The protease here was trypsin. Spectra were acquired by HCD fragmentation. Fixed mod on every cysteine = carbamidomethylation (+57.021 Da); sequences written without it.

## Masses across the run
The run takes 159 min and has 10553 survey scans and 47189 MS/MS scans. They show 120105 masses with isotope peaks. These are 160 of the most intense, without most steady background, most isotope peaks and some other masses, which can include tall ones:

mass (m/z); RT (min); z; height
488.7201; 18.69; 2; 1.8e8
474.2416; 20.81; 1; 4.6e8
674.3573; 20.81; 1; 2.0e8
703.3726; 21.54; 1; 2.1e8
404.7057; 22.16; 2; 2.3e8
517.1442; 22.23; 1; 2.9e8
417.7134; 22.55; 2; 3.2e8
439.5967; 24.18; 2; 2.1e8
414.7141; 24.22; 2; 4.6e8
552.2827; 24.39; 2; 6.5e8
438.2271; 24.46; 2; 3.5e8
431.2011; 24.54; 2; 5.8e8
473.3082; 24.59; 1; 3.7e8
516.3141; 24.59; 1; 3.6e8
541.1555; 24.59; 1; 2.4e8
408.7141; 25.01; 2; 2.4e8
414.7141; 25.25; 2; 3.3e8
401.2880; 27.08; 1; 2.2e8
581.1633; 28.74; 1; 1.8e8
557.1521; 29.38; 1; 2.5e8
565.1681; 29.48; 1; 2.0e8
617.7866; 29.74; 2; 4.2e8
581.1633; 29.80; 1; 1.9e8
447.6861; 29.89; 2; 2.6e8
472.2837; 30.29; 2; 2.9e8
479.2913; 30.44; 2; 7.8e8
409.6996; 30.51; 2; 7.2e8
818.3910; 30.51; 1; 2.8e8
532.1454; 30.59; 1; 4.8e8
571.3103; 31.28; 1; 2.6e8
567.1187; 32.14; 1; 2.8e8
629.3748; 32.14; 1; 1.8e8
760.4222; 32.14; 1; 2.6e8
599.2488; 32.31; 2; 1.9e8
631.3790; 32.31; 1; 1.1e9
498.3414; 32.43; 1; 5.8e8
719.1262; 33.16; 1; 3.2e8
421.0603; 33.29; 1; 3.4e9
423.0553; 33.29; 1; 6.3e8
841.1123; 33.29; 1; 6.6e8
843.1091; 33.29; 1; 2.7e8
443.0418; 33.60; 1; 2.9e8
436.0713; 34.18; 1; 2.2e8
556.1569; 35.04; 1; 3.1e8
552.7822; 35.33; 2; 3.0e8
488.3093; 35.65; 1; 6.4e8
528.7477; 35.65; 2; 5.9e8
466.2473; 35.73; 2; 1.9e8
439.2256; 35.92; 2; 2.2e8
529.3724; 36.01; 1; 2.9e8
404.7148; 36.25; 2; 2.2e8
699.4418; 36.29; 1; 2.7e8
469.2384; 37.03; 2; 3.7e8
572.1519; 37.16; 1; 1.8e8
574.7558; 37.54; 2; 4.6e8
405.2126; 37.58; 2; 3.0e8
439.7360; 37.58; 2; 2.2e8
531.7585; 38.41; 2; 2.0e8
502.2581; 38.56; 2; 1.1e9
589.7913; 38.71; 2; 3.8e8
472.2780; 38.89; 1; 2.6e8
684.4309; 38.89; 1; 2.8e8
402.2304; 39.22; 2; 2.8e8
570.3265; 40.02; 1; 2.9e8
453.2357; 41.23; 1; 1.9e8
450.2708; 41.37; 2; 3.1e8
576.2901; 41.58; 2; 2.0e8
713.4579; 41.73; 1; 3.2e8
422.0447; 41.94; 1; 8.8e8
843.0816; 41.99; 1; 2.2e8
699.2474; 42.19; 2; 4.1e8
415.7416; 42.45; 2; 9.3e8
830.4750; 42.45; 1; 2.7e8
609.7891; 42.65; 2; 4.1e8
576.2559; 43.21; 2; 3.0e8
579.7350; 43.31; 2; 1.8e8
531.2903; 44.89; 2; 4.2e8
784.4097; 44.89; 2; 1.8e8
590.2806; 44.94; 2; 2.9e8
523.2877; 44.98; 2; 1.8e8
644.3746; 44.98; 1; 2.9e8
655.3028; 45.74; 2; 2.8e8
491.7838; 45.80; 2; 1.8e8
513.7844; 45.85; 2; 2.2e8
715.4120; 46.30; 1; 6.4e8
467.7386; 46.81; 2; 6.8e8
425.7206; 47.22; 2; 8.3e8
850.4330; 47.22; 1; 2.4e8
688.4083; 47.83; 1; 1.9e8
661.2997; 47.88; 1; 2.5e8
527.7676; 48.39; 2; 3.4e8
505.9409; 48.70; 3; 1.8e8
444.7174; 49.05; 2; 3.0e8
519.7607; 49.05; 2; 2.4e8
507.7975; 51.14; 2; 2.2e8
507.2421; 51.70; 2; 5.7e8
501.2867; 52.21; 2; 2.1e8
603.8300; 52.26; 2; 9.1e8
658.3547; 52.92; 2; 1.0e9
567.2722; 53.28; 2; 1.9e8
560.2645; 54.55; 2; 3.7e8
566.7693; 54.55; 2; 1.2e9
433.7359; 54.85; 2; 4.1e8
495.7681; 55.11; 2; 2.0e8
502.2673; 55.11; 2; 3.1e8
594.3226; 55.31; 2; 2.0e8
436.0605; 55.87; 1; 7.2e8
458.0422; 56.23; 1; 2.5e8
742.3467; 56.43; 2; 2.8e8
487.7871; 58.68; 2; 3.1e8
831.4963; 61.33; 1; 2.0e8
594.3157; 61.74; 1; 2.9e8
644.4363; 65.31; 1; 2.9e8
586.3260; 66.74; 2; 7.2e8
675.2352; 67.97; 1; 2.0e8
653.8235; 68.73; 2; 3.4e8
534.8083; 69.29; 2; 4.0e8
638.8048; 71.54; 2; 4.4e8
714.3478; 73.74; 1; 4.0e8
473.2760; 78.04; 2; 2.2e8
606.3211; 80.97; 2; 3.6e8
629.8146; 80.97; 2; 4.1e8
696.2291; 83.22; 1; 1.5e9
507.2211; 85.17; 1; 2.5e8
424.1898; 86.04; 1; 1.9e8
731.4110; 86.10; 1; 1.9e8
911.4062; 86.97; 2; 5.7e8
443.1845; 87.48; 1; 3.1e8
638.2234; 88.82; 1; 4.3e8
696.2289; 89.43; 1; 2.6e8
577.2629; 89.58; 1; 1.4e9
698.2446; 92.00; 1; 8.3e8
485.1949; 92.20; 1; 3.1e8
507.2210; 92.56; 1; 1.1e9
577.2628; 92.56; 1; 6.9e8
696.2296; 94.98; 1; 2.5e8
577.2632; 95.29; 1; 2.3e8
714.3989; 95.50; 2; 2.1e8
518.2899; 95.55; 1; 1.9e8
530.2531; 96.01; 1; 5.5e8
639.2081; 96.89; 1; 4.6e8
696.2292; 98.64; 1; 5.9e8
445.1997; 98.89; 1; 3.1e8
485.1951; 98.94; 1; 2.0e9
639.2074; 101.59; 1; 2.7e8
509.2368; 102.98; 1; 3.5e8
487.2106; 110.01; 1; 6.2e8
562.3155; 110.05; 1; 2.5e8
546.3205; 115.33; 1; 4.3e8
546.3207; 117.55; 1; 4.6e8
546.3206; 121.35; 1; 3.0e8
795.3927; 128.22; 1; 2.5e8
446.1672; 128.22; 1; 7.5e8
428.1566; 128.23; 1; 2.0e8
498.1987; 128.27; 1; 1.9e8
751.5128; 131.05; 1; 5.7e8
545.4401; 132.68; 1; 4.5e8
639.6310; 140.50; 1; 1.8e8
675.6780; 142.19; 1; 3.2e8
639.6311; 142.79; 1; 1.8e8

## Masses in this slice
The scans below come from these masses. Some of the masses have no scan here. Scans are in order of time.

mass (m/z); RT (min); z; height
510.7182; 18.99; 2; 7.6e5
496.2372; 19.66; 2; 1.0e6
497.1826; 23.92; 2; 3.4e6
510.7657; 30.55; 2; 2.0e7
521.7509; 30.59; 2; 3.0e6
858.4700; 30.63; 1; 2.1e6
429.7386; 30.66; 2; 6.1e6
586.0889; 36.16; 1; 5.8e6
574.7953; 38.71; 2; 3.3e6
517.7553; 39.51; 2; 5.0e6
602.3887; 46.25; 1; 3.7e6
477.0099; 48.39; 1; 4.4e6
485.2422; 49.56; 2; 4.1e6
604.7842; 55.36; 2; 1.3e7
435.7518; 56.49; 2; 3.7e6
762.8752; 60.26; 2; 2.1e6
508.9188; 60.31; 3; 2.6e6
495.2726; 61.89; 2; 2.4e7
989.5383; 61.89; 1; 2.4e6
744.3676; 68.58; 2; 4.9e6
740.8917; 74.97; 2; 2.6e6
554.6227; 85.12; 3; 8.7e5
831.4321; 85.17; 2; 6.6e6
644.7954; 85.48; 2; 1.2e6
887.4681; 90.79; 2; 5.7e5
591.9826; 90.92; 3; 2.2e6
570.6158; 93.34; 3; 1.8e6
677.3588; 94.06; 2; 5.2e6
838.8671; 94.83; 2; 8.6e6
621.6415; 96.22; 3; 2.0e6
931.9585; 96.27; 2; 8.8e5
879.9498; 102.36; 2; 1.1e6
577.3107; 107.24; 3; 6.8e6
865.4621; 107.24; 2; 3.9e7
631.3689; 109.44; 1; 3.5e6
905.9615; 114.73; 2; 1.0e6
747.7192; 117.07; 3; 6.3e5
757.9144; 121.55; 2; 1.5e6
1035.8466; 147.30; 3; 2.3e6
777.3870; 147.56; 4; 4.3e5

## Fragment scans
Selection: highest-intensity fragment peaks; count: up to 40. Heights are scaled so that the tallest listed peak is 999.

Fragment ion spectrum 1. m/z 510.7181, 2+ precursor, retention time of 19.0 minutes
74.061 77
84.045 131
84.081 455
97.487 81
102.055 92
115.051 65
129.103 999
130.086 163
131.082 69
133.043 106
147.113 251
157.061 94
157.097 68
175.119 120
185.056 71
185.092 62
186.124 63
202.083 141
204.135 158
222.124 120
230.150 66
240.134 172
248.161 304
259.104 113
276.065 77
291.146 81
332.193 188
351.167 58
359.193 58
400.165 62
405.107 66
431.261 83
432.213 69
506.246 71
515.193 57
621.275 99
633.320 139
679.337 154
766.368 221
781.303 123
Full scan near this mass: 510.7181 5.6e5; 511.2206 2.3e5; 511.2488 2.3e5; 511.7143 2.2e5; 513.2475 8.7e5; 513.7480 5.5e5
Interpretation: (-17.03)-QKCDEETK [secure]
Peak labels: 147.11 y1; 248.16 y2; 506.25 y4; 621.28 y5; 781.30 y6; 240.13 b2; 400.17 b3; 515.19 b4; 129.10 y1-H2O; 130.09 y1-NH3; 230.15 y2-H2O; 359.19 y3-H2O; 222.12 b2-H2O; 84.05 a1; 405.11 CDE internal; 74.06 T immonium; 84.08 K-NH3 immonium; 102.06 E immonium; 133.04 C(cam) immonium

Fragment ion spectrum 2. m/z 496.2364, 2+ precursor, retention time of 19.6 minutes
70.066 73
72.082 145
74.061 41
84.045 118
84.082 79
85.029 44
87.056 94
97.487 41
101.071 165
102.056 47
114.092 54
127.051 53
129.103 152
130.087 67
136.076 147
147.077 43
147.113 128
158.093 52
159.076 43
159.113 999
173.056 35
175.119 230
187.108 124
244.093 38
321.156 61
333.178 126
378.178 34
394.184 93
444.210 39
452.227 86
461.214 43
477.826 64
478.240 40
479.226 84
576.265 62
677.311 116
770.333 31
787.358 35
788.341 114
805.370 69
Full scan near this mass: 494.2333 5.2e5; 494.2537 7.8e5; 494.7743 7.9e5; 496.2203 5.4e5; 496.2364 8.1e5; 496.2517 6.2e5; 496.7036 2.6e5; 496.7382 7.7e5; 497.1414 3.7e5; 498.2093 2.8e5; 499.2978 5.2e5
Interpretation: SVQTNEGEK [probable]
Peak labels: 147.11 y1; 333.18 y3; 576.27 y5; 677.31 y6; 805.37 y7; 187.11 b2; 129.10 y1-H2O; 130.09 y1-NH3; 444.21 y4-H2O; 787.36 y7-H2O; 788.34 y7-NH3; 394.18 y7-H2O++; 159.11 a2; 244.09 NE internal; 72.08 V immonium; 74.06 T immonium; 84.05 E-H2O immonium; 84.08 K-NH3 immonium; 87.06 N immonium; 101.07 Q immonium; 102.06 E immonium

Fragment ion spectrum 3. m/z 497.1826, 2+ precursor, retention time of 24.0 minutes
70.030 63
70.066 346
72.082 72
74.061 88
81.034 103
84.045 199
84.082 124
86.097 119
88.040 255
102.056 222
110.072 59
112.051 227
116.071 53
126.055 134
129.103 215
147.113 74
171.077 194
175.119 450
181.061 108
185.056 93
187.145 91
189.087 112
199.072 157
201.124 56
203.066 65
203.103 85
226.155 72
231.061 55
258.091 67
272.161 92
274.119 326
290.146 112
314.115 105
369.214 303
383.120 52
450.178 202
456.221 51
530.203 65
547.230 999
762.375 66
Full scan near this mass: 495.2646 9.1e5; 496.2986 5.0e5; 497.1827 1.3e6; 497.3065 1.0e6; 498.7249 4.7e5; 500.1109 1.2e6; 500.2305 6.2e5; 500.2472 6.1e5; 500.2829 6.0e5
Interpretation: ESDDPCDR [probable]
Peak labels: 175.12 y1; 290.15 y2; 450.18 y3; 547.23 y4; 274.12 y4++; 530.20 y4-NH3; 199.07 b2-H2O; 102.06 a1; 189.09 a2; 185.06 SD-H2O internal; 203.07 SD internal; 231.06 DD internal; 258.09 PC internal; 70.07 P immonium; 84.05 E-H2O immonium; 88.04 D immonium

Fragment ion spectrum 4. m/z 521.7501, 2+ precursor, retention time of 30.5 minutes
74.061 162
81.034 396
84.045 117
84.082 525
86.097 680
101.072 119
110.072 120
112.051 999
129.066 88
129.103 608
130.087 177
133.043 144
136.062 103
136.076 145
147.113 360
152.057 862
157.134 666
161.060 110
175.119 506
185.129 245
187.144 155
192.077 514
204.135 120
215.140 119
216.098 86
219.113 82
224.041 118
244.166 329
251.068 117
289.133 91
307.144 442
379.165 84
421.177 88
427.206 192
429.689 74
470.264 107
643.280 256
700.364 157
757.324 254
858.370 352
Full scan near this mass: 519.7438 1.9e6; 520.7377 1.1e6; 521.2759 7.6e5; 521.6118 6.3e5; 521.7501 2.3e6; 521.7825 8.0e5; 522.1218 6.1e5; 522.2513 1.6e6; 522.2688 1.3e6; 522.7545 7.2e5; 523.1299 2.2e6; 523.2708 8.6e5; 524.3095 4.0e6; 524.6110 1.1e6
Interpretation: ALTNSEHDR [secure]
Peak labels: 175.12 y1; 427.21 y3; 643.28 y5; 757.32 y6; 379.17 y6++; 858.37 y7; 429.69 y7++; 185.13 b2; 421.18 y7-NH3++; 157.13 a2; 74.06 T immonium; 84.05 E-H2O immonium; 86.10 L/I immonium; 110.07 H immonium

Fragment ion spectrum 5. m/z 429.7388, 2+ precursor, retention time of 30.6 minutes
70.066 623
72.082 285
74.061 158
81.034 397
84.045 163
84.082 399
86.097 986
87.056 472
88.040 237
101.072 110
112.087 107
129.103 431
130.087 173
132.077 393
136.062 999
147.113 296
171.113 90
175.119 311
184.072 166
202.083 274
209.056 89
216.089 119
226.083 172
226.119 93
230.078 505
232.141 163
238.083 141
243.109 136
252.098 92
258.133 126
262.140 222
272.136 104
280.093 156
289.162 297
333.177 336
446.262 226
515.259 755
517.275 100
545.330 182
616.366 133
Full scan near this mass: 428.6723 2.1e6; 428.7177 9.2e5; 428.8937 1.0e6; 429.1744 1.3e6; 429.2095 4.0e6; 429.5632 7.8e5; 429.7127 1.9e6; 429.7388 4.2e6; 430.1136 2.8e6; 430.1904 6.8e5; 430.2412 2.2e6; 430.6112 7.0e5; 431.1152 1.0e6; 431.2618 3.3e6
Interpretation: NQAVIADK [secure]
Peak labels: 147.11 y1; 262.14 y2; 333.18 y3; 446.26 y4; 545.33 y5; 616.37 y6; 243.11 b2; 129.10 y1-H2O; 130.09 y1-NH3; 226.08 b2-NH3; 87.06 a1; 72.08 V immonium; 84.05 Q-NH3 immonium; 84.08 K-NH3 immonium; 86.10 L/I immonium; 88.04 D immonium; 101.07 Q immonium

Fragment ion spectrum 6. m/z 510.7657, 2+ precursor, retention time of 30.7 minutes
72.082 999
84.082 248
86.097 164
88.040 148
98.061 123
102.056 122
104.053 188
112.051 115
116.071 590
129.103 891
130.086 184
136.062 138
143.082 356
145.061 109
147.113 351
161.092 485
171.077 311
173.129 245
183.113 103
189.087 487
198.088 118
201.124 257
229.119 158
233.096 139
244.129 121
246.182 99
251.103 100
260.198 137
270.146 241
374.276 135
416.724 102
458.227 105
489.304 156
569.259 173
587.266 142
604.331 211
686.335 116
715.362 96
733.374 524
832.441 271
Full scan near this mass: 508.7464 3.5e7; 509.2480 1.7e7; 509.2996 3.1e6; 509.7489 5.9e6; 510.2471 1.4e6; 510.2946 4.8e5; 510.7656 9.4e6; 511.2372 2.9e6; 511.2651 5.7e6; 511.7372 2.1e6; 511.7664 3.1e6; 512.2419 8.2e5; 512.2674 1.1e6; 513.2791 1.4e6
Interpretation: STVEDDKVK [secure]
Peak labels: 147.11 y1; 246.18 y2; 374.28 y3; 489.30 y4; 604.33 y5; 733.37 y6; 832.44 y7; 416.72 y7++; 189.09 b2; 129.10 y1-H2O; 130.09 y1-NH3; 715.36 y6-H2O; 171.08 b2-H2O; 270.15 b3-H2O; 161.09 a2; 173.13 TV-CO internal; 183.11 TV-H2O internal; 201.12 TV internal; 229.12 VE internal; 244.13 DK internal; 458.23 DDKV internal; 72.08 V immonium; 84.08 K-NH3 immonium; 88.04 D immonium; 102.06 E immonium

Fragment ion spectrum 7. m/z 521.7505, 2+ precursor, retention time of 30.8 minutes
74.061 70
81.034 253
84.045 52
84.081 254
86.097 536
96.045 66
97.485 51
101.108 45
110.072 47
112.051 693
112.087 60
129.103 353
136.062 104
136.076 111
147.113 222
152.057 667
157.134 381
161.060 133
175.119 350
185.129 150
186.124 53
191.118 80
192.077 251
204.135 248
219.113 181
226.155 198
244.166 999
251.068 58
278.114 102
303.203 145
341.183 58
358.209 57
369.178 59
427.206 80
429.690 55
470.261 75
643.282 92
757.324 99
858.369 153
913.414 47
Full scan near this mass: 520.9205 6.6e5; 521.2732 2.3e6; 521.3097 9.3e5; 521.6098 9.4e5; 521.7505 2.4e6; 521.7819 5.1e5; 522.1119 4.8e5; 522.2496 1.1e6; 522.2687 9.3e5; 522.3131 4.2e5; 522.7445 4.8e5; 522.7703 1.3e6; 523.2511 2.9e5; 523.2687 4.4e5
Same precursor as scan 4 and at about the same time. Recurring here: that scan's b2, y1, y3, y5, y6, y7 and y7++.
Interpretation: ALTNSEHDR [secure]
Peak labels: 175.12 y1; 427.21 y3; 643.28 y5; 757.32 y6; 858.37 y7; 429.69 y7++; 185.13 b2; 157.13 a2; 74.06 T immonium; 84.05 E-H2O immonium; 86.10 L/I immonium; 110.07 H immonium; 112.09 R-NH3 immonium

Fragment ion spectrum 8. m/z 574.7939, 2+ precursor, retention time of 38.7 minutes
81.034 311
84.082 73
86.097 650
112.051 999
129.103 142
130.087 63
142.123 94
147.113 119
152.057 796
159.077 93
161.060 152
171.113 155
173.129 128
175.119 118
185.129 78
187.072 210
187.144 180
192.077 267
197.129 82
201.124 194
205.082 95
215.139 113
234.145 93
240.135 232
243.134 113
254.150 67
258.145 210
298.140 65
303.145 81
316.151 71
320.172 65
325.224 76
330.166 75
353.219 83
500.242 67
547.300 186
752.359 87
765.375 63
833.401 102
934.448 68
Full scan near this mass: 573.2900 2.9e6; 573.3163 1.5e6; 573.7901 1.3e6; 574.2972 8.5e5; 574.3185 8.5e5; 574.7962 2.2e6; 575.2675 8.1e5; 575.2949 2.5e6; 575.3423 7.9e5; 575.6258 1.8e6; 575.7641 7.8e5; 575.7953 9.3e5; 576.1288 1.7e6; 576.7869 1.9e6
Interpretation: ITTGAQDDLSK [probable]
Peak labels: 147.11 y1; 234.15 y2; 833.40 y8; 934.45 y9; 215.14 b2; 129.10 y1-H2O; 130.09 y1-NH3; 197.13 b2-H2O; 187.14 a2; 298.14 DLS-H2O internal; 316.15 DLS internal; 84.08 K-NH3 immonium; 86.10 L/I immonium

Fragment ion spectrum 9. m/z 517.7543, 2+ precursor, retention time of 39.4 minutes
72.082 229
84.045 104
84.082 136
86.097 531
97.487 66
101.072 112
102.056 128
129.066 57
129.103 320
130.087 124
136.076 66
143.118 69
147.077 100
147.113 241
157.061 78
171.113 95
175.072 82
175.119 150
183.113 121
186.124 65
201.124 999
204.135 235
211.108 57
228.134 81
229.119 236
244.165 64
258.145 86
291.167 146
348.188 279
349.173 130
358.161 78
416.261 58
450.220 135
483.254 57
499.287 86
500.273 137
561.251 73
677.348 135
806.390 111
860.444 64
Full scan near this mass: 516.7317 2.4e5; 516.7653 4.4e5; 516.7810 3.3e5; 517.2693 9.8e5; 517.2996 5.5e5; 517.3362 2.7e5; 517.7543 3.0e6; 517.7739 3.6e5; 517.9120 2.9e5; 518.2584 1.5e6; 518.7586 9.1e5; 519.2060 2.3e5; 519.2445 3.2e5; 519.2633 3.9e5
Interpretation: DLEVQTSDK [probable]
Peak labels: 147.11 y1; 349.17 y3; 450.22 y4; 677.35 y6; 806.39 y7; 229.12 b2; 358.16 b3; 129.10 y1-H2O; 130.09 y1-NH3; 561.25 y5-NH3; 211.11 b2-H2O; 201.12 a2; 228.13 VQ internal; 72.08 V immonium; 84.05 E-H2O immonium; 84.08 K-NH3 immonium; 86.10 L/I immonium; 101.07 Q immonium; 102.06 E immonium

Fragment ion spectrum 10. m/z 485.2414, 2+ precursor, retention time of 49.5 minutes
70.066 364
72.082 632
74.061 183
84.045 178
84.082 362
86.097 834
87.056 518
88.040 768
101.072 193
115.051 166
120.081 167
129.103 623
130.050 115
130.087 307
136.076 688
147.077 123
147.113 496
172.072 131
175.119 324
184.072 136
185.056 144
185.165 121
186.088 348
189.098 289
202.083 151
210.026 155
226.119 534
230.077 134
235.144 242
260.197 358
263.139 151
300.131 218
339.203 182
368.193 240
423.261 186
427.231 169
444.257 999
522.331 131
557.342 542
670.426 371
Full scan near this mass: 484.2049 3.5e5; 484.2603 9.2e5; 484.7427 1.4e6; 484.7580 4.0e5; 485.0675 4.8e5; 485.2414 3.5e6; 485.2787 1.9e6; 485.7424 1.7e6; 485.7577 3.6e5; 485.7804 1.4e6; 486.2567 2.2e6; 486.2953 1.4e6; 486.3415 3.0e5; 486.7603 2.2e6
Interpretation: NDAM(+15.99)VYLK [uncertain]; alternatively NDAM(+15.99)VYIK [uncertain]
The sequence fits with Ile and with Leu.
Peak labels (top candidate): 147.11 y1; 260.20 y2; 423.26 y3; 522.33 y4; 230.08 b2; 129.10 y1-H2O; 130.09 y1-NH3; 87.06 a1; 202.08 a2; 72.08 V immonium; 84.08 K-NH3 immonium; 86.10 L/I immonium; 88.04 D immonium; 136.08 Y immonium
Probably mixed in: GGGQIIPTAR, charge 2, m/z 485.28; its peaks: 115.05 b2; 172.07 b3; 175.12 y1; 300.13 b4; 444.26 y4; 557.34 y5; 670.43 y6

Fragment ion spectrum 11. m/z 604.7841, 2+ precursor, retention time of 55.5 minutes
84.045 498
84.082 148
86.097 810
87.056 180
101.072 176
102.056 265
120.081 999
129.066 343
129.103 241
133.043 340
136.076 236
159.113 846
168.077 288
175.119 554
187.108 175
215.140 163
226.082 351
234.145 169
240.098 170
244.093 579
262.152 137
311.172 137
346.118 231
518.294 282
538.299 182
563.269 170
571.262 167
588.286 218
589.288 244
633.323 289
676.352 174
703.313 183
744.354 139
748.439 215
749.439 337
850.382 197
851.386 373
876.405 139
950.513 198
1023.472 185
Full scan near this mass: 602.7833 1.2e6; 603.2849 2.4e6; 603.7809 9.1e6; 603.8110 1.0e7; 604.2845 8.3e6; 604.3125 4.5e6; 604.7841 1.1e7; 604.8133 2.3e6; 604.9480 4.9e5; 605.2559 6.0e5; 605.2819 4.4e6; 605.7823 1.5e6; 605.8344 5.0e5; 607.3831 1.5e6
Interpretation: not identified

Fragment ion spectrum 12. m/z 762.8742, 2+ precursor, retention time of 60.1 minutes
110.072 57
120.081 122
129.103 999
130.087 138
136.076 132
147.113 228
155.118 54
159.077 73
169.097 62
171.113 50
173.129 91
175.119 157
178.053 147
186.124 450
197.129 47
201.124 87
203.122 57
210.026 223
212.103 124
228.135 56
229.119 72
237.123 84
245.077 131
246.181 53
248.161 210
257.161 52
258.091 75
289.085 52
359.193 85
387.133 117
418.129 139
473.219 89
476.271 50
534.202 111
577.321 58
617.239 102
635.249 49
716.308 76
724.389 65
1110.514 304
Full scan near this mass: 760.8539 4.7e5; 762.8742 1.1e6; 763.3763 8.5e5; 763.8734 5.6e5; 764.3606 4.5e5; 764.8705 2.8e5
Interpretation: GTAGKPCEFTVETK [secure]
Peak labels: 147.11 y1; 248.16 y2; 476.27 y4; 577.32 y5; 724.39 y6; 1110.51 y9; 159.08 b2; 129.10 y1-H2O; 130.09 y1-NH3; 359.19 y3-H2O; 212.10 b3-H2O; 257.16 AGK internal; 387.13 PCE internal; 534.20 PCEF internal; 635.25 PCEFT internal; 120.08 F immonium

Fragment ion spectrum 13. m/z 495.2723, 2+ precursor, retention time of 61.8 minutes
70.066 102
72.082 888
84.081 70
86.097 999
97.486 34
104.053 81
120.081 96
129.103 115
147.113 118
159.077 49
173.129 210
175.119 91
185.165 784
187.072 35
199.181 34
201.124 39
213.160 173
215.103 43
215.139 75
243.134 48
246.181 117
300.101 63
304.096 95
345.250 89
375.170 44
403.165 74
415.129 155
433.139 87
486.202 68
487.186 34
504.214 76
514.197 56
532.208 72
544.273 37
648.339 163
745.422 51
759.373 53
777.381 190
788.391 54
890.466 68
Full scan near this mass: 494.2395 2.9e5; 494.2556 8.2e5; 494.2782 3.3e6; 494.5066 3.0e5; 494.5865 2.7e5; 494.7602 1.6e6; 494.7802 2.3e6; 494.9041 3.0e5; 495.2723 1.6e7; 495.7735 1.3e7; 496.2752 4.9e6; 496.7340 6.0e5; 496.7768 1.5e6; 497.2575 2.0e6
Interpretation: VLEGMDVVK [secure]
Peak labels: 147.11 y1; 246.18 y2; 345.25 y3; 648.34 y6; 777.38 y7; 890.47 y8; 213.16 b2; 129.10 y1-H2O; 759.37 y7-H2O; 185.17 a2; 159.08 EG-CO internal; 187.07 EG internal; 215.10 DV internal; 215.14 LE-CO internal; 243.13 LE internal; 304.10 GMD internal; 403.17 GMDV internal; 433.14 EGMD internal; 72.08 V immonium; 84.08 K-NH3 immonium; 86.10 L/I immonium; 104.05 M immonium

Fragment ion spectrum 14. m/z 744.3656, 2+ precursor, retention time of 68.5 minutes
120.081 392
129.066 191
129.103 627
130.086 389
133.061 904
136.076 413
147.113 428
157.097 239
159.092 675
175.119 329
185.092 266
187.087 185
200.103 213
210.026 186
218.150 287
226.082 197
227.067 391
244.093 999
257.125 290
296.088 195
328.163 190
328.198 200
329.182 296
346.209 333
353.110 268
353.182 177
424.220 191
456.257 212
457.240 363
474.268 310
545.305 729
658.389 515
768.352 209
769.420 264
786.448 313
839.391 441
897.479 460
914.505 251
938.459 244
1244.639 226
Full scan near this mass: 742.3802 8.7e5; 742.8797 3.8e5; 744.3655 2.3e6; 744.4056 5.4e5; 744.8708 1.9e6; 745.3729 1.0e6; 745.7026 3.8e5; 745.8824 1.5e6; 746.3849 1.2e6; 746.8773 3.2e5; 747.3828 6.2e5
Interpretation: DQSGWQQLAQQAK [secure]
Peak labels: 147.11 y1; 218.15 y2; 346.21 y3; 474.27 y4; 545.31 y5; 658.39 y6; 786.45 y7; 914.51 y8; 1244.64 y11; 244.09 b2; 129.10 y1-H2O; 130.09 y1-NH3; 328.20 y3-H2O; 329.18 y3-NH3; 456.26 y4-H2O; 457.24 y4-NH3; 769.42 y7-NH3; 897.48 y8-NH3; 226.08 b2-H2O; 227.07 b2-NH3; 200.10 AQ internal; 257.13 QQ internal; 328.16 AQQ internal; 159.09 W immonium

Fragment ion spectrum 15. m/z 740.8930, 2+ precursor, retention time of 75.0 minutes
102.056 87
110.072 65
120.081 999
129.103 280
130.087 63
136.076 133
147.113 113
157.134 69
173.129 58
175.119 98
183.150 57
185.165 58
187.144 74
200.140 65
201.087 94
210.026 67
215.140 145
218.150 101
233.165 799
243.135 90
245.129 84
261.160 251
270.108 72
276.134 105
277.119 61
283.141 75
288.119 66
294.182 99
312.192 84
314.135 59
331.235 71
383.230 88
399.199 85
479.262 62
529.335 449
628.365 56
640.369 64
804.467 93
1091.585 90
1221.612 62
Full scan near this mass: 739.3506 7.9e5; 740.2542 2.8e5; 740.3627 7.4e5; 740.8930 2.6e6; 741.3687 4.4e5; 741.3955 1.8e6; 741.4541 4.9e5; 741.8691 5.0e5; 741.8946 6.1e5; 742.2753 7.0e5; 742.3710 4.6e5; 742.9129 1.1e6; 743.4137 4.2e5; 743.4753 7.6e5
Interpretation: FLESAEFQPTIAK [secure]
Peak labels: 147.11 y1; 218.15 y2; 331.24 y3; 529.34 y5; 804.47 y7; 1091.59 y10; 261.16 b2; 129.10 y1-H2O; 130.09 y1-NH3; 200.14 y2-H2O; 640.37 y6-NH3; 233.17 a2; 187.14 TI-CO internal; 201.09 AE internal; 215.14 TI internal; 243.14 LE internal; 270.11 ESA-H2O internal; 276.13 FQ internal; 277.12 EF internal; 288.12 ESA internal; 294.18 PTI-H2O internal; 312.19 PTI internal; 383.23 PTIA internal; 102.06 E immonium; 120.08 F immonium

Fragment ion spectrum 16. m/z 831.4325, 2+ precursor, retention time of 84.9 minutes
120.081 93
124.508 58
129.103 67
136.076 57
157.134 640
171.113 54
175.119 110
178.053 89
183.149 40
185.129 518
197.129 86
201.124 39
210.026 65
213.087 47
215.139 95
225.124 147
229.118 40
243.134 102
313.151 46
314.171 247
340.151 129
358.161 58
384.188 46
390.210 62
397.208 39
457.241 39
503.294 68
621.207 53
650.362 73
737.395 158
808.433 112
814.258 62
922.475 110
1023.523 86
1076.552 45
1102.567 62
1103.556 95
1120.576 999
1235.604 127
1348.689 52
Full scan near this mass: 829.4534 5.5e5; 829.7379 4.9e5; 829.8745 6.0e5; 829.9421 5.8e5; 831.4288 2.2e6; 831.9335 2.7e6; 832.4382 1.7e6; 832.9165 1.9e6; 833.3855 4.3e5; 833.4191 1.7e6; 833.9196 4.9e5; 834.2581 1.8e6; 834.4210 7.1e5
Interpretation: AIELDPTNASFLTNR [secure]
Peak labels: 175.12 y1; 390.21 y3; 503.29 y4; 650.36 y5; 737.40 y6; 808.43 y7; 922.48 y8; 1023.52 y9; 1120.58 y10; 1235.60 y11; 1348.69 y12; 185.13 b2; 314.17 b3; 1102.57 y10-H2O; 1103.56 y10-NH3; 157.13 a2; 197.13 LT-H2O internal; 201.12 LD-CO internal; 213.09 DP internal; 215.14 LT internal; 225.12 IE-H2O internal; 229.12 LD internal; 243.13 IE internal; 313.15 PTN internal; 340.15 ELD-H2O internal; 358.16 ELD internal; 384.19 PTNA internal; 120.08 F immonium

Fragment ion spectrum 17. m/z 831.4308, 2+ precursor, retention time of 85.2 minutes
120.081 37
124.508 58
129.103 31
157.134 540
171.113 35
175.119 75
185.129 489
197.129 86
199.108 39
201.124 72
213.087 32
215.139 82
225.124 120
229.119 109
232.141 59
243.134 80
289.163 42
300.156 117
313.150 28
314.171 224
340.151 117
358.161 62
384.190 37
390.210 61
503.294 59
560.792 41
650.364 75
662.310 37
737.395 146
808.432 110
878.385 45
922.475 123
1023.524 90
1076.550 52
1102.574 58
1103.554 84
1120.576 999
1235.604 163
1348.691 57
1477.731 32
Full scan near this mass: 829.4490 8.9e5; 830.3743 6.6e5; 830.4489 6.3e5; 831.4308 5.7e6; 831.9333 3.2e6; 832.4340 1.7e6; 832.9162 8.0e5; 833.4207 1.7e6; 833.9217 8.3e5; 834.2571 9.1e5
Same precursor as scan 16 and at about the same time. The peaks in common include scan 16's y5, y6, y7, y8, y9, y10, y11 and y12.
Interpretation: AIELDPTNASFLTNR [secure]
Peak labels: 175.12 y1; 289.16 y2; 390.21 y3; 503.29 y4; 650.36 y5; 737.40 y6; 808.43 y7; 922.48 y8; 1023.52 y9; 1120.58 y10; 560.79 y10++; 1235.60 y11; 1348.69 y12; 1477.73 y13; 185.13 b2; 314.17 b3; 1102.57 y10-H2O; 1103.55 y10-NH3; 157.13 a2; 171.11 PT-CO internal; 197.13 LT-H2O internal; 199.11 PT internal; 201.12 LD-CO internal; 213.09 DP internal; 215.14 LT internal; 225.12 IE-H2O internal; 229.12 LD internal; 243.13 IE internal; 313.15 PTN internal; 340.15 ELD-H2O internal; 358.16 ELD internal; 384.19 PTNA internal; 120.08 F immonium

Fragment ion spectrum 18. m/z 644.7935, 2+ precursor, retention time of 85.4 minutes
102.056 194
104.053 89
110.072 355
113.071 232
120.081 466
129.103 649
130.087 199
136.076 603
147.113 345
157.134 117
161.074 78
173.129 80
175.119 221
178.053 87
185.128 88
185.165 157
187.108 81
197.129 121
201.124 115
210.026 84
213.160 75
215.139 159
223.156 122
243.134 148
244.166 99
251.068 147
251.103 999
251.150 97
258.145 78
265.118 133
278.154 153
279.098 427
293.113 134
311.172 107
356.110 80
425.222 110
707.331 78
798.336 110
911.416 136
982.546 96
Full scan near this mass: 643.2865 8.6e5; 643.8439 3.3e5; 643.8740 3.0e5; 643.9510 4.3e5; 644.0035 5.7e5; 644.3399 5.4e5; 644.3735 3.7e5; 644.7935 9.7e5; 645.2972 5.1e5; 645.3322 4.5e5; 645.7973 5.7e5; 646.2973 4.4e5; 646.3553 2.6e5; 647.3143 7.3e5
Interpretation: DYVIEEDFMK [secure]
Peak labels: 147.11 y1; 278.15 y2; 425.22 y3; 798.34 y6; 911.42 y7; 279.10 b2; 129.10 y1-H2O; 130.09 y1-NH3; 251.10 a2; 185.17 VI-CO internal; 213.16 VI internal; 215.14 IE-CO internal; 243.13 IE internal; 102.06 E immonium; 104.05 M immonium; 120.08 F immonium; 136.08 Y immonium

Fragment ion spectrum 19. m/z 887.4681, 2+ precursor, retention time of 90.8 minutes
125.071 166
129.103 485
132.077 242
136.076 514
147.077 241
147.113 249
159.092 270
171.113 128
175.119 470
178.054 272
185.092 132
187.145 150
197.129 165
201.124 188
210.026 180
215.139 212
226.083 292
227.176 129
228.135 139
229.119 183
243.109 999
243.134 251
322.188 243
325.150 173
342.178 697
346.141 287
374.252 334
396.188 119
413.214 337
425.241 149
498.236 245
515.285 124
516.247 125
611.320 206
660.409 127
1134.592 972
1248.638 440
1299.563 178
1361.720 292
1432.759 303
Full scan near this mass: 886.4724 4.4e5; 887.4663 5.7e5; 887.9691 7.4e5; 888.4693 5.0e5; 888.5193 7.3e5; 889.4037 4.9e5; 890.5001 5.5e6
Interpretation: NQVALNPSNTVFDAKR [probable]
Peak labels: 175.12 y1; 374.25 y3; 1134.59 y10; 1248.64 y11; 1361.72 y12; 1432.76 y13; 243.11 b2; 342.18 b3; 413.21 b4; 226.08 b2-NH3; 325.15 b3-NH3; 396.19 b4-NH3; 171.11 VA internal; 185.09 PS internal; 201.12 TV internal; 228.14 QV internal

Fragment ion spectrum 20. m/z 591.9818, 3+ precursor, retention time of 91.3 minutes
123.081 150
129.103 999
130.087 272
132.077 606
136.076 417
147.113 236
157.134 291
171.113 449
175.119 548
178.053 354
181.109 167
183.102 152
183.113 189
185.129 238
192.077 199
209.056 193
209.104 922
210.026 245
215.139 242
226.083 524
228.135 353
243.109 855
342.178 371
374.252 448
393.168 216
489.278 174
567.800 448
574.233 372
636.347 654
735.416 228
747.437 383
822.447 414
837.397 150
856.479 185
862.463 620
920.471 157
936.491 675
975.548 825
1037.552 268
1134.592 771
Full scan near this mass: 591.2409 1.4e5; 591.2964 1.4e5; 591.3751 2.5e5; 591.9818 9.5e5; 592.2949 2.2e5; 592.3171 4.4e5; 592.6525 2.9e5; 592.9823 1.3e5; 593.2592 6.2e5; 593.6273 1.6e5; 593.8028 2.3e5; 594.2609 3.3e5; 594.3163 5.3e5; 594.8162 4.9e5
Same neutral mass as scan 19, in a different charge state. The peaks in common include that scan's b2, b3, y1, y3 and y10.
Interpretation: NQVALNPSNTVFDAKR [secure]
Peak labels: 175.12 y1; 374.25 y3; 489.28 y4; 636.35 y5; 735.42 y6; 1134.59 y10; 567.80 y10++; 243.11 b2; 342.18 b3; 226.08 b2-NH3

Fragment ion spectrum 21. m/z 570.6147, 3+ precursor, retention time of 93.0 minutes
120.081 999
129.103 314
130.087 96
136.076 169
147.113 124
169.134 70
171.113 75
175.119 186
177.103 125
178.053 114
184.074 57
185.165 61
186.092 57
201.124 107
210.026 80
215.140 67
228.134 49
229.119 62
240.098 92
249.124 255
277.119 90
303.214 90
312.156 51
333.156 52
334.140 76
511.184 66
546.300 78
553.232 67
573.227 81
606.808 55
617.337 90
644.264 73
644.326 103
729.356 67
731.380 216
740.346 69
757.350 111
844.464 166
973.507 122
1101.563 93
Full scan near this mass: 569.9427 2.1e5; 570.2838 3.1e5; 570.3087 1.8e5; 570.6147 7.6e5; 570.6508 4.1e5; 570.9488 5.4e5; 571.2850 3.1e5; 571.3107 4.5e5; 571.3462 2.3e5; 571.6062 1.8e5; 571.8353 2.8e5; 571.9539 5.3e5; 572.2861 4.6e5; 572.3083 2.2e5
Interpretation: FEGFQQELNANEKR [secure]
Peak labels: 175.12 y1; 303.21 y2; 546.30 y4; 617.34 y5; 731.38 y6; 844.46 y7; 973.51 y8; 1101.56 y9; 277.12 b2; 334.14 b3; 606.81 y10-NH3++; 249.12 a2; 228.13 LN internal; 333.16 GFQ internal; 120.08 F immonium

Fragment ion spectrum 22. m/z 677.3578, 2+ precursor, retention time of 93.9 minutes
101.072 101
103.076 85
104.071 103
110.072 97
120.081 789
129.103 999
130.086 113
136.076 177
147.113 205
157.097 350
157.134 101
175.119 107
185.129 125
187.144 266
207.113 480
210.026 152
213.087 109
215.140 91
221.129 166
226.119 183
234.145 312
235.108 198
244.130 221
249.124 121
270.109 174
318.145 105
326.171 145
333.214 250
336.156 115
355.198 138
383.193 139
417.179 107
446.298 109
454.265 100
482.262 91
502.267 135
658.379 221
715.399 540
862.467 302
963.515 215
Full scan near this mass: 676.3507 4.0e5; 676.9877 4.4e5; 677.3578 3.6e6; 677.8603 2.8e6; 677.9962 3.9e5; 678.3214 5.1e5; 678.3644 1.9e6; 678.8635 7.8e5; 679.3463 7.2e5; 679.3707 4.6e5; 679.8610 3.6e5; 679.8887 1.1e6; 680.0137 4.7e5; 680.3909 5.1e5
Interpretation: GVSFTFGPDIVSK [secure]
Peak labels: 147.11 y1; 234.15 y2; 333.21 y3; 446.30 y4; 658.38 y6; 715.40 y7; 862.47 y8; 963.52 y9; 482.26 y9++; 157.10 b2; 244.13 b3; 130.09 y1-NH3; 226.12 b3-H2O; 129.10 a2; 207.11 SF-CO internal; 213.09 PD internal; 221.13 FT-CO internal; 235.11 SF internal; 249.12 FT internal; 270.11 GPD internal; 318.15 SFT-H2O internal; 326.17 PDI internal; 336.16 SFT internal; 383.19 GPDI internal; 417.18 FGPD internal; 120.08 F immonium

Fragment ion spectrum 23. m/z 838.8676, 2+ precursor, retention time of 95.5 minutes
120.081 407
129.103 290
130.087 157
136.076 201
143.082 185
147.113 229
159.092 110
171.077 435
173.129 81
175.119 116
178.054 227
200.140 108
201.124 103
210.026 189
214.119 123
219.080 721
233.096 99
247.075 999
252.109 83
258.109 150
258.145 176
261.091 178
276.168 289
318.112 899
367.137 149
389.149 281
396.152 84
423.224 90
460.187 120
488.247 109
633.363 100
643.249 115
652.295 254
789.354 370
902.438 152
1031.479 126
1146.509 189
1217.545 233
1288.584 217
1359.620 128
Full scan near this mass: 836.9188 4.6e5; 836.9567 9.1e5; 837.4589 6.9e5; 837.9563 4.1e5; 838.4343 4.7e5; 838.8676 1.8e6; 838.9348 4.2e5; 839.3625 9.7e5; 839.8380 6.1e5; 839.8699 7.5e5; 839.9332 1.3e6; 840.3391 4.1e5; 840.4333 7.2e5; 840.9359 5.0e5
Interpretation: MEYFQDDLFPDTR [uncertain]; alternatively MDAAPVWDGEMPETK [outside chance]
More than one sequence is compatible with the scan.
Peak labels (top candidate): 175.12 y1; 276.17 y2; 488.25 y4; 261.09 b2; 233.10 a2; 396.15 a3; 120.08 F immonium; 136.08 Y immonium

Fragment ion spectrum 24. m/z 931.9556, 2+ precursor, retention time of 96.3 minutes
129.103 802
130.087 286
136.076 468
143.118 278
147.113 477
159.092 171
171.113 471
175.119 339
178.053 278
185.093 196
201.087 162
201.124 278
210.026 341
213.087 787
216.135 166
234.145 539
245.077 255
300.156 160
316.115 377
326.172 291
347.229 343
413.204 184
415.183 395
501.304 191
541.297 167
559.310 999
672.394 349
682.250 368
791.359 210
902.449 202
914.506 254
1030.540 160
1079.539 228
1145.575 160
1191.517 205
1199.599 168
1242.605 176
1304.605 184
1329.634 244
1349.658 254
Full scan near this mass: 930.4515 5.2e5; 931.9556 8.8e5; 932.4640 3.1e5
Interpretation: VAEDVGFDKDDIPDLSK [secure]
Peak labels: 147.11 y1; 234.15 y2; 347.23 y3; 559.31 y5; 672.39 y6; 902.45 y8; 1030.54 y9; 1145.58 y10; 1349.66 y12; 171.11 b2; 300.16 b3; 415.18 b4; 1191.52 b11; 1304.61 b12; 129.10 y1-H2O; 130.09 y1-NH3; 216.14 y2-H2O; 541.30 y5-H2O; 143.12 a2; 185.09 PD-CO internal; 201.09 AE internal; 201.12 LS internal; 213.09 PD internal; 245.08 ED internal; 316.12 AED internal; 326.17 DIP internal; 413.20 PDLS internal

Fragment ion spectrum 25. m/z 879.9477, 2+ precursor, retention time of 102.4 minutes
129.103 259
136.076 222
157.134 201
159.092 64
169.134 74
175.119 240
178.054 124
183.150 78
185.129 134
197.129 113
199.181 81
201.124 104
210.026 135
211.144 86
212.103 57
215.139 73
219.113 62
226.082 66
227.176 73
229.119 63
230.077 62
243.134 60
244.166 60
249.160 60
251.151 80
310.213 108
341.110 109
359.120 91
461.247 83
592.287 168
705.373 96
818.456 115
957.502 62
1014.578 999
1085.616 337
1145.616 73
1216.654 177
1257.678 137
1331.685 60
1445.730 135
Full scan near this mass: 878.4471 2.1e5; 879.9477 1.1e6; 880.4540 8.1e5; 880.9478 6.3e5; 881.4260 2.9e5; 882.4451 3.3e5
Interpretation: ALENDMAPVLIMATNR [secure]
Peak labels: 175.12 y1; 461.25 y4; 592.29 y5; 705.37 y6; 818.46 y7; 1014.58 y9; 1085.62 y10; 1216.65 y11; 1331.69 y12; 1445.73 y13; 185.13 b2; 157.13 a2; 169.13 PV-CO internal; 197.13 PV internal; 199.18 LI-CO internal; 215.14 LE-CO internal; 227.18 LI internal; 230.08 ND internal; 243.13 LE internal; 310.21 PVL internal; 341.11 END-H2O internal; 359.12 END internal

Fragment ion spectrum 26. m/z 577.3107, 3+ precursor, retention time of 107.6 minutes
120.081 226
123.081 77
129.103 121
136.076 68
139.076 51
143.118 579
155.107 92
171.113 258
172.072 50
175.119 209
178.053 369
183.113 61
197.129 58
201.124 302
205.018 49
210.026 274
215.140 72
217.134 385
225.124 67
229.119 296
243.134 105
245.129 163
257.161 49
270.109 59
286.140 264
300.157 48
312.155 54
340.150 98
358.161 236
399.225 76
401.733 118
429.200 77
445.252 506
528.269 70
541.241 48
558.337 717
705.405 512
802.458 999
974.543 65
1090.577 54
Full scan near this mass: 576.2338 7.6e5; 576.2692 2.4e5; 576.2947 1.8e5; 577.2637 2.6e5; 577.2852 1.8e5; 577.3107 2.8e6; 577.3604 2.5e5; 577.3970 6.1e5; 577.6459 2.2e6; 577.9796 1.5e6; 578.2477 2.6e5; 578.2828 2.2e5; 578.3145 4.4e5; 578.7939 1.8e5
Interpretation: AVDLELDATPFLGNVR [secure]
Peak labels: 175.12 y1; 445.25 y4; 558.34 y5; 705.41 y6; 802.46 y7; 401.73 y7++; 974.54 y9; 171.11 b2; 286.14 b3; 399.23 b4; 528.27 b5; 257.16 y2-NH3; 143.12 a2; 172.07 GN internal; 201.12 DL-CO internal; 215.14 LE-CO internal; 217.13 PF-CO internal; 225.12 LE-H2O internal; 229.12 DL internal; 243.13 LE internal; 245.13 PF internal; 300.16 LDA internal; 340.15 DLE-H2O internal; 358.16 DLE internal; 429.20 ELDA internal; 120.08 F immonium

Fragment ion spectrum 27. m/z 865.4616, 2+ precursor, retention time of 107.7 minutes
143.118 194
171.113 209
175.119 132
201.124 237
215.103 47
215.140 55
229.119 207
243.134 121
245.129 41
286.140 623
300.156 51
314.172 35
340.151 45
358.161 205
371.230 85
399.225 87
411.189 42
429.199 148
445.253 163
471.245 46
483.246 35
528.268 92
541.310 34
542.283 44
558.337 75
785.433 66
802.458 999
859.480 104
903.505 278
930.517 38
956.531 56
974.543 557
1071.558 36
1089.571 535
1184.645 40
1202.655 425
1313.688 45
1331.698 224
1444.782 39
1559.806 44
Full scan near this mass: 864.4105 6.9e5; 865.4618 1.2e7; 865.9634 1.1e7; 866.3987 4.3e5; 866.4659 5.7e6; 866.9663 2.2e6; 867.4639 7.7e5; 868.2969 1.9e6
The same neutral mass as scan 26, in a different charge state and at about the same time. The peaks in common include scan 26's b3, b4, b5, y1, y4, y5, y7 and y9.
Interpretation: AVDLELDATPFLGNVR [secure]
Peak labels: 175.12 y1; 445.25 y4; 558.34 y5; 802.46 y7; 903.51 y8; 974.54 y9; 1089.57 y10; 1202.66 y11; 1331.70 y12; 1444.78 y13; 1559.81 y14; 171.11 b2; 286.14 b3; 399.23 b4; 528.27 b5; 541.31 y5-NH3; 785.43 y7-NH3; 956.53 y9-H2O; 1071.56 y10-H2O; 1184.65 y11-H2O; 1313.69 y12-H2O; 143.12 a2; 371.23 a4; 201.12 DL-CO internal; 215.10 VD internal; 215.14 LE-CO internal; 229.12 DL internal; 243.13 LE internal; 245.13 PF internal; 300.16 LDA internal; 340.15 DLE-H2O internal; 358.16 DLE internal; 429.20 ELDA internal; 471.25 DLEL internal

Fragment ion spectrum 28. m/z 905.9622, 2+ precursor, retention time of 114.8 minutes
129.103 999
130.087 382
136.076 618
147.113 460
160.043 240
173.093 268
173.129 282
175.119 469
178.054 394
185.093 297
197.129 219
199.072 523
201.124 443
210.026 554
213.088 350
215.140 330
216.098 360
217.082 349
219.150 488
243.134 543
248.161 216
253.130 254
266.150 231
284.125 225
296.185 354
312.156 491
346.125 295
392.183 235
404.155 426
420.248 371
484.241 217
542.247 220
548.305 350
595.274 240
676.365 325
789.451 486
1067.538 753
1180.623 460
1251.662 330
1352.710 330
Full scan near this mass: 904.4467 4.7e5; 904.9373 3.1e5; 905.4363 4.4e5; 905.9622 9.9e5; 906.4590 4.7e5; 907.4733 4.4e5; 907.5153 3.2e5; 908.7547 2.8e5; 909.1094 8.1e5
Interpretation: ESLETALYDLQQTATK [secure]
Peak labels: 147.11 y1; 248.16 y2; 420.25 y4; 548.31 y5; 676.37 y6; 789.45 y7; 1067.54 y9; 1180.62 y10; 1251.66 y11; 1352.71 y12; 217.08 b2; 129.10 y1-H2O; 130.09 y1-NH3; 199.07 b2-H2O; 312.16 b3-H2O; 542.25 b5-H2O; 173.09 TA internal; 173.13 SL-CO internal; 201.12 SL internal; 215.14 LE-CO internal; 243.13 LE internal; 392.18 LYD internal; 136.08 Y immonium

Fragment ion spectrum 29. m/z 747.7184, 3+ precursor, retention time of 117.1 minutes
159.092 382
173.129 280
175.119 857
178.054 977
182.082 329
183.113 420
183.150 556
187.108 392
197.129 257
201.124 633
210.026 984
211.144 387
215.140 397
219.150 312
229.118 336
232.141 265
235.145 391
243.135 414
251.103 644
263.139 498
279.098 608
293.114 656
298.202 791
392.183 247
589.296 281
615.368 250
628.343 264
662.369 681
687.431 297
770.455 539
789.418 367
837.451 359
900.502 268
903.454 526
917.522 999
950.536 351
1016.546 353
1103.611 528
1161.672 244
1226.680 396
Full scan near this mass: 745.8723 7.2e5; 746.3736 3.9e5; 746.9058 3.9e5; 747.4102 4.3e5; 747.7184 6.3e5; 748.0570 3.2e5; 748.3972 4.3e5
Interpretation: DVQFEEGLPPILNSLEVEGR [probable]
Peak labels: 175.12 y1; 232.14 y2; 589.30 y5; 789.42 y7; 903.45 y8; 1016.55 y9; 1226.68 y11; 662.37 y12++; 187.11 a2

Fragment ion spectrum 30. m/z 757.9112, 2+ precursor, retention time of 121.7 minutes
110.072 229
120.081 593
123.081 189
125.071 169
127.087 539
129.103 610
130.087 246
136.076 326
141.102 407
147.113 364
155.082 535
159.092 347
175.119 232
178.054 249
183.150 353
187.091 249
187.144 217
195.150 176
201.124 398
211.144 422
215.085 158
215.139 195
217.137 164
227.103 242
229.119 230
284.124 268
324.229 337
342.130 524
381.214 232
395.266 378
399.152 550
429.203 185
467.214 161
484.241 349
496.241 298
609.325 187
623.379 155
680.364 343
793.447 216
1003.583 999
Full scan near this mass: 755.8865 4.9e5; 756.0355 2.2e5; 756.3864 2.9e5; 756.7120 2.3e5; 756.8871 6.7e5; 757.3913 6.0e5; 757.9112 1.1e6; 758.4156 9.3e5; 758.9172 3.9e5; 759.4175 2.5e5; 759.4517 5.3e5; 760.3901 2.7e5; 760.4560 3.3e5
Interpretation: GPEDLPLIAIDSFK [secure]
Peak labels: 147.11 y1; 381.21 y3; 496.24 y4; 609.33 y5; 680.36 y6; 793.45 y7; 1003.58 y9; 155.08 b2; 284.12 b3; 399.15 b4; 129.10 y1-H2O; 130.09 y1-NH3; 127.09 a2; 183.15 LP-CO internal; 201.12 DL-CO internal; 211.14 LP internal; 227.10 PE internal; 229.12 DL internal; 324.23 LPL internal; 342.13 PED internal; 395.27 PLIA internal; 623.38 PLIAID internal; 120.08 F immonium

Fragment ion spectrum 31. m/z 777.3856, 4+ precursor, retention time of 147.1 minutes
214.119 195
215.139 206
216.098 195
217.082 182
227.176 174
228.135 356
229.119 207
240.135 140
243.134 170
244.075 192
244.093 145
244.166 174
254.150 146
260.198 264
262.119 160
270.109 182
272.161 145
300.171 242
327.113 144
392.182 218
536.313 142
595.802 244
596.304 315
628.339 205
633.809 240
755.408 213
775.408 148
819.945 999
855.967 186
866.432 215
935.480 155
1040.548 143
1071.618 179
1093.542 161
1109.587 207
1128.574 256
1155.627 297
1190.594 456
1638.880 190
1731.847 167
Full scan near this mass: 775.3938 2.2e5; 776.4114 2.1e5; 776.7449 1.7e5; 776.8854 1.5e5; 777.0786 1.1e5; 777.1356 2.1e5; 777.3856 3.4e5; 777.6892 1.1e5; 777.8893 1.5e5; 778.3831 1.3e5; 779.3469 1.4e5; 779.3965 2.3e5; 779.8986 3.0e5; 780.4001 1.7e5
Interpretation: YGIDATNVGDEGGFAPNIQDNREGLELLK with an M+1 precursor [uncertain]
Peak labels: 260.20 y2; 1071.62 y9; 536.31 y9++; 1638.88 y14; 819.95 y14++

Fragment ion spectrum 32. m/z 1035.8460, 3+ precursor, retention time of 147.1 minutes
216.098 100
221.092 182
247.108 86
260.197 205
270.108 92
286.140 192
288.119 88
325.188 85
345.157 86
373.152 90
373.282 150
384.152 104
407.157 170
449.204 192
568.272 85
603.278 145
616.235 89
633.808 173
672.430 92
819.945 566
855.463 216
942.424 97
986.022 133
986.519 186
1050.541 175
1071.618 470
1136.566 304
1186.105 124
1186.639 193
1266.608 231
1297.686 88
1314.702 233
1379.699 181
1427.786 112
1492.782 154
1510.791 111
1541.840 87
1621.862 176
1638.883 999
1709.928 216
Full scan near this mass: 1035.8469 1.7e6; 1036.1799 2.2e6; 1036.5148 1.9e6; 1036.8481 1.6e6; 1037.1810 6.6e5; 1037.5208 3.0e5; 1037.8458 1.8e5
Interpretation: YGIDATNVGDEGGFAPNIQDNREGLELLK [secure]
Peak labels: 260.20 y2; 373.28 y3; 672.43 y6; 1071.62 y9; 1186.64 y10; 1314.70 y11; 1427.79 y12; 1541.84 y13; 1638.88 y14; 819.95 y14++; 1709.93 y15; 855.46 y15++; 986.02 y18++; 1050.54 y19++; 1136.57 y21++; 1186.11 y22++; 221.09 b2; 449.20 b4; 1297.69 y11-NH3; 1621.86 y14-NH3; 603.28 b6-H2O; 216.10 TN internal; 270.11 DAT-H2O internal; 286.14 GID internal; 288.12 DAT internal; 325.19 PNI internal; 568.27 PNIQD internal; 986.52 y18++ M+1

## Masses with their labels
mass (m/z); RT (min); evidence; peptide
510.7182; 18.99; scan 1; (-17.03)-QKCDEETK
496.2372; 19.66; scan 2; SVQTNEGEK
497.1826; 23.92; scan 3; ESDDPCDR
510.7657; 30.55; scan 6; STVEDDKVK
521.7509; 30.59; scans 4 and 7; ALTNSEHDR
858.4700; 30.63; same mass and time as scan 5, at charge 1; NQAVIADK
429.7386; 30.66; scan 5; NQAVIADK
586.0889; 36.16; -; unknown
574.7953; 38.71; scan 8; ITTGAQDDLSK
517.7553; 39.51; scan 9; DLEVQTSDK
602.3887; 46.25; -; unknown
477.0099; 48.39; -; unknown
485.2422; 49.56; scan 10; NDAM(+15.99)VYLK (I or L uncertain)
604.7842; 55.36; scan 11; unknown
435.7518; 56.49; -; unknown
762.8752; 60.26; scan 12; GTAGKPCEFTVETK
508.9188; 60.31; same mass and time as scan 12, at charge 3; GTAGKPCEFTVETK
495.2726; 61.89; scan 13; VLEGMDVVK
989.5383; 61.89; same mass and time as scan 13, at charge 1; VLEGMDVVK
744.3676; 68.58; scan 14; DQSGWQQLAQQAK
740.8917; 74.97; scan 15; FLESAEFQPTIAK
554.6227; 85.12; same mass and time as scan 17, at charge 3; AIELDPTNASFLTNR
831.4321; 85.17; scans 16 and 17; AIELDPTNASFLTNR
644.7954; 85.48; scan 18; DYVIEEDFMK
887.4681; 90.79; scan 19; NQVALNPSNTVFDAKR
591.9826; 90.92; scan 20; NQVALNPSNTVFDAKR
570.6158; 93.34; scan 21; FEGFQQELNANEKR
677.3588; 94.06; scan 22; GVSFTFGPDIVSK
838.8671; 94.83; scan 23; MEYFQDDLFPDTR (only a guess)
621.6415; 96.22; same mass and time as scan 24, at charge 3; VAEDVGFDKDDIPDLSK
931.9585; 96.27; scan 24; VAEDVGFDKDDIPDLSK
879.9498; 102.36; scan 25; ALENDMAPVLIMATNR
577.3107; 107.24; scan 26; AVDLELDATPFLGNVR
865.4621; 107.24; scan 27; AVDLELDATPFLGNVR
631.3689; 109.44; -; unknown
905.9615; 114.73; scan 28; ESLETALYDLQQTATK
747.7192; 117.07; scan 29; DVQFEEGLPPILNSLEVEGR
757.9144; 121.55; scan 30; GPEDLPLIAIDSFK
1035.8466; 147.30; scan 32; YGIDATNVGDEGGFAPNIQDNREGLELLK
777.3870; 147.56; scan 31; YGIDATNVGDEGGFAPNIQDNREGLELLK with an M+1 precursor (uncertain)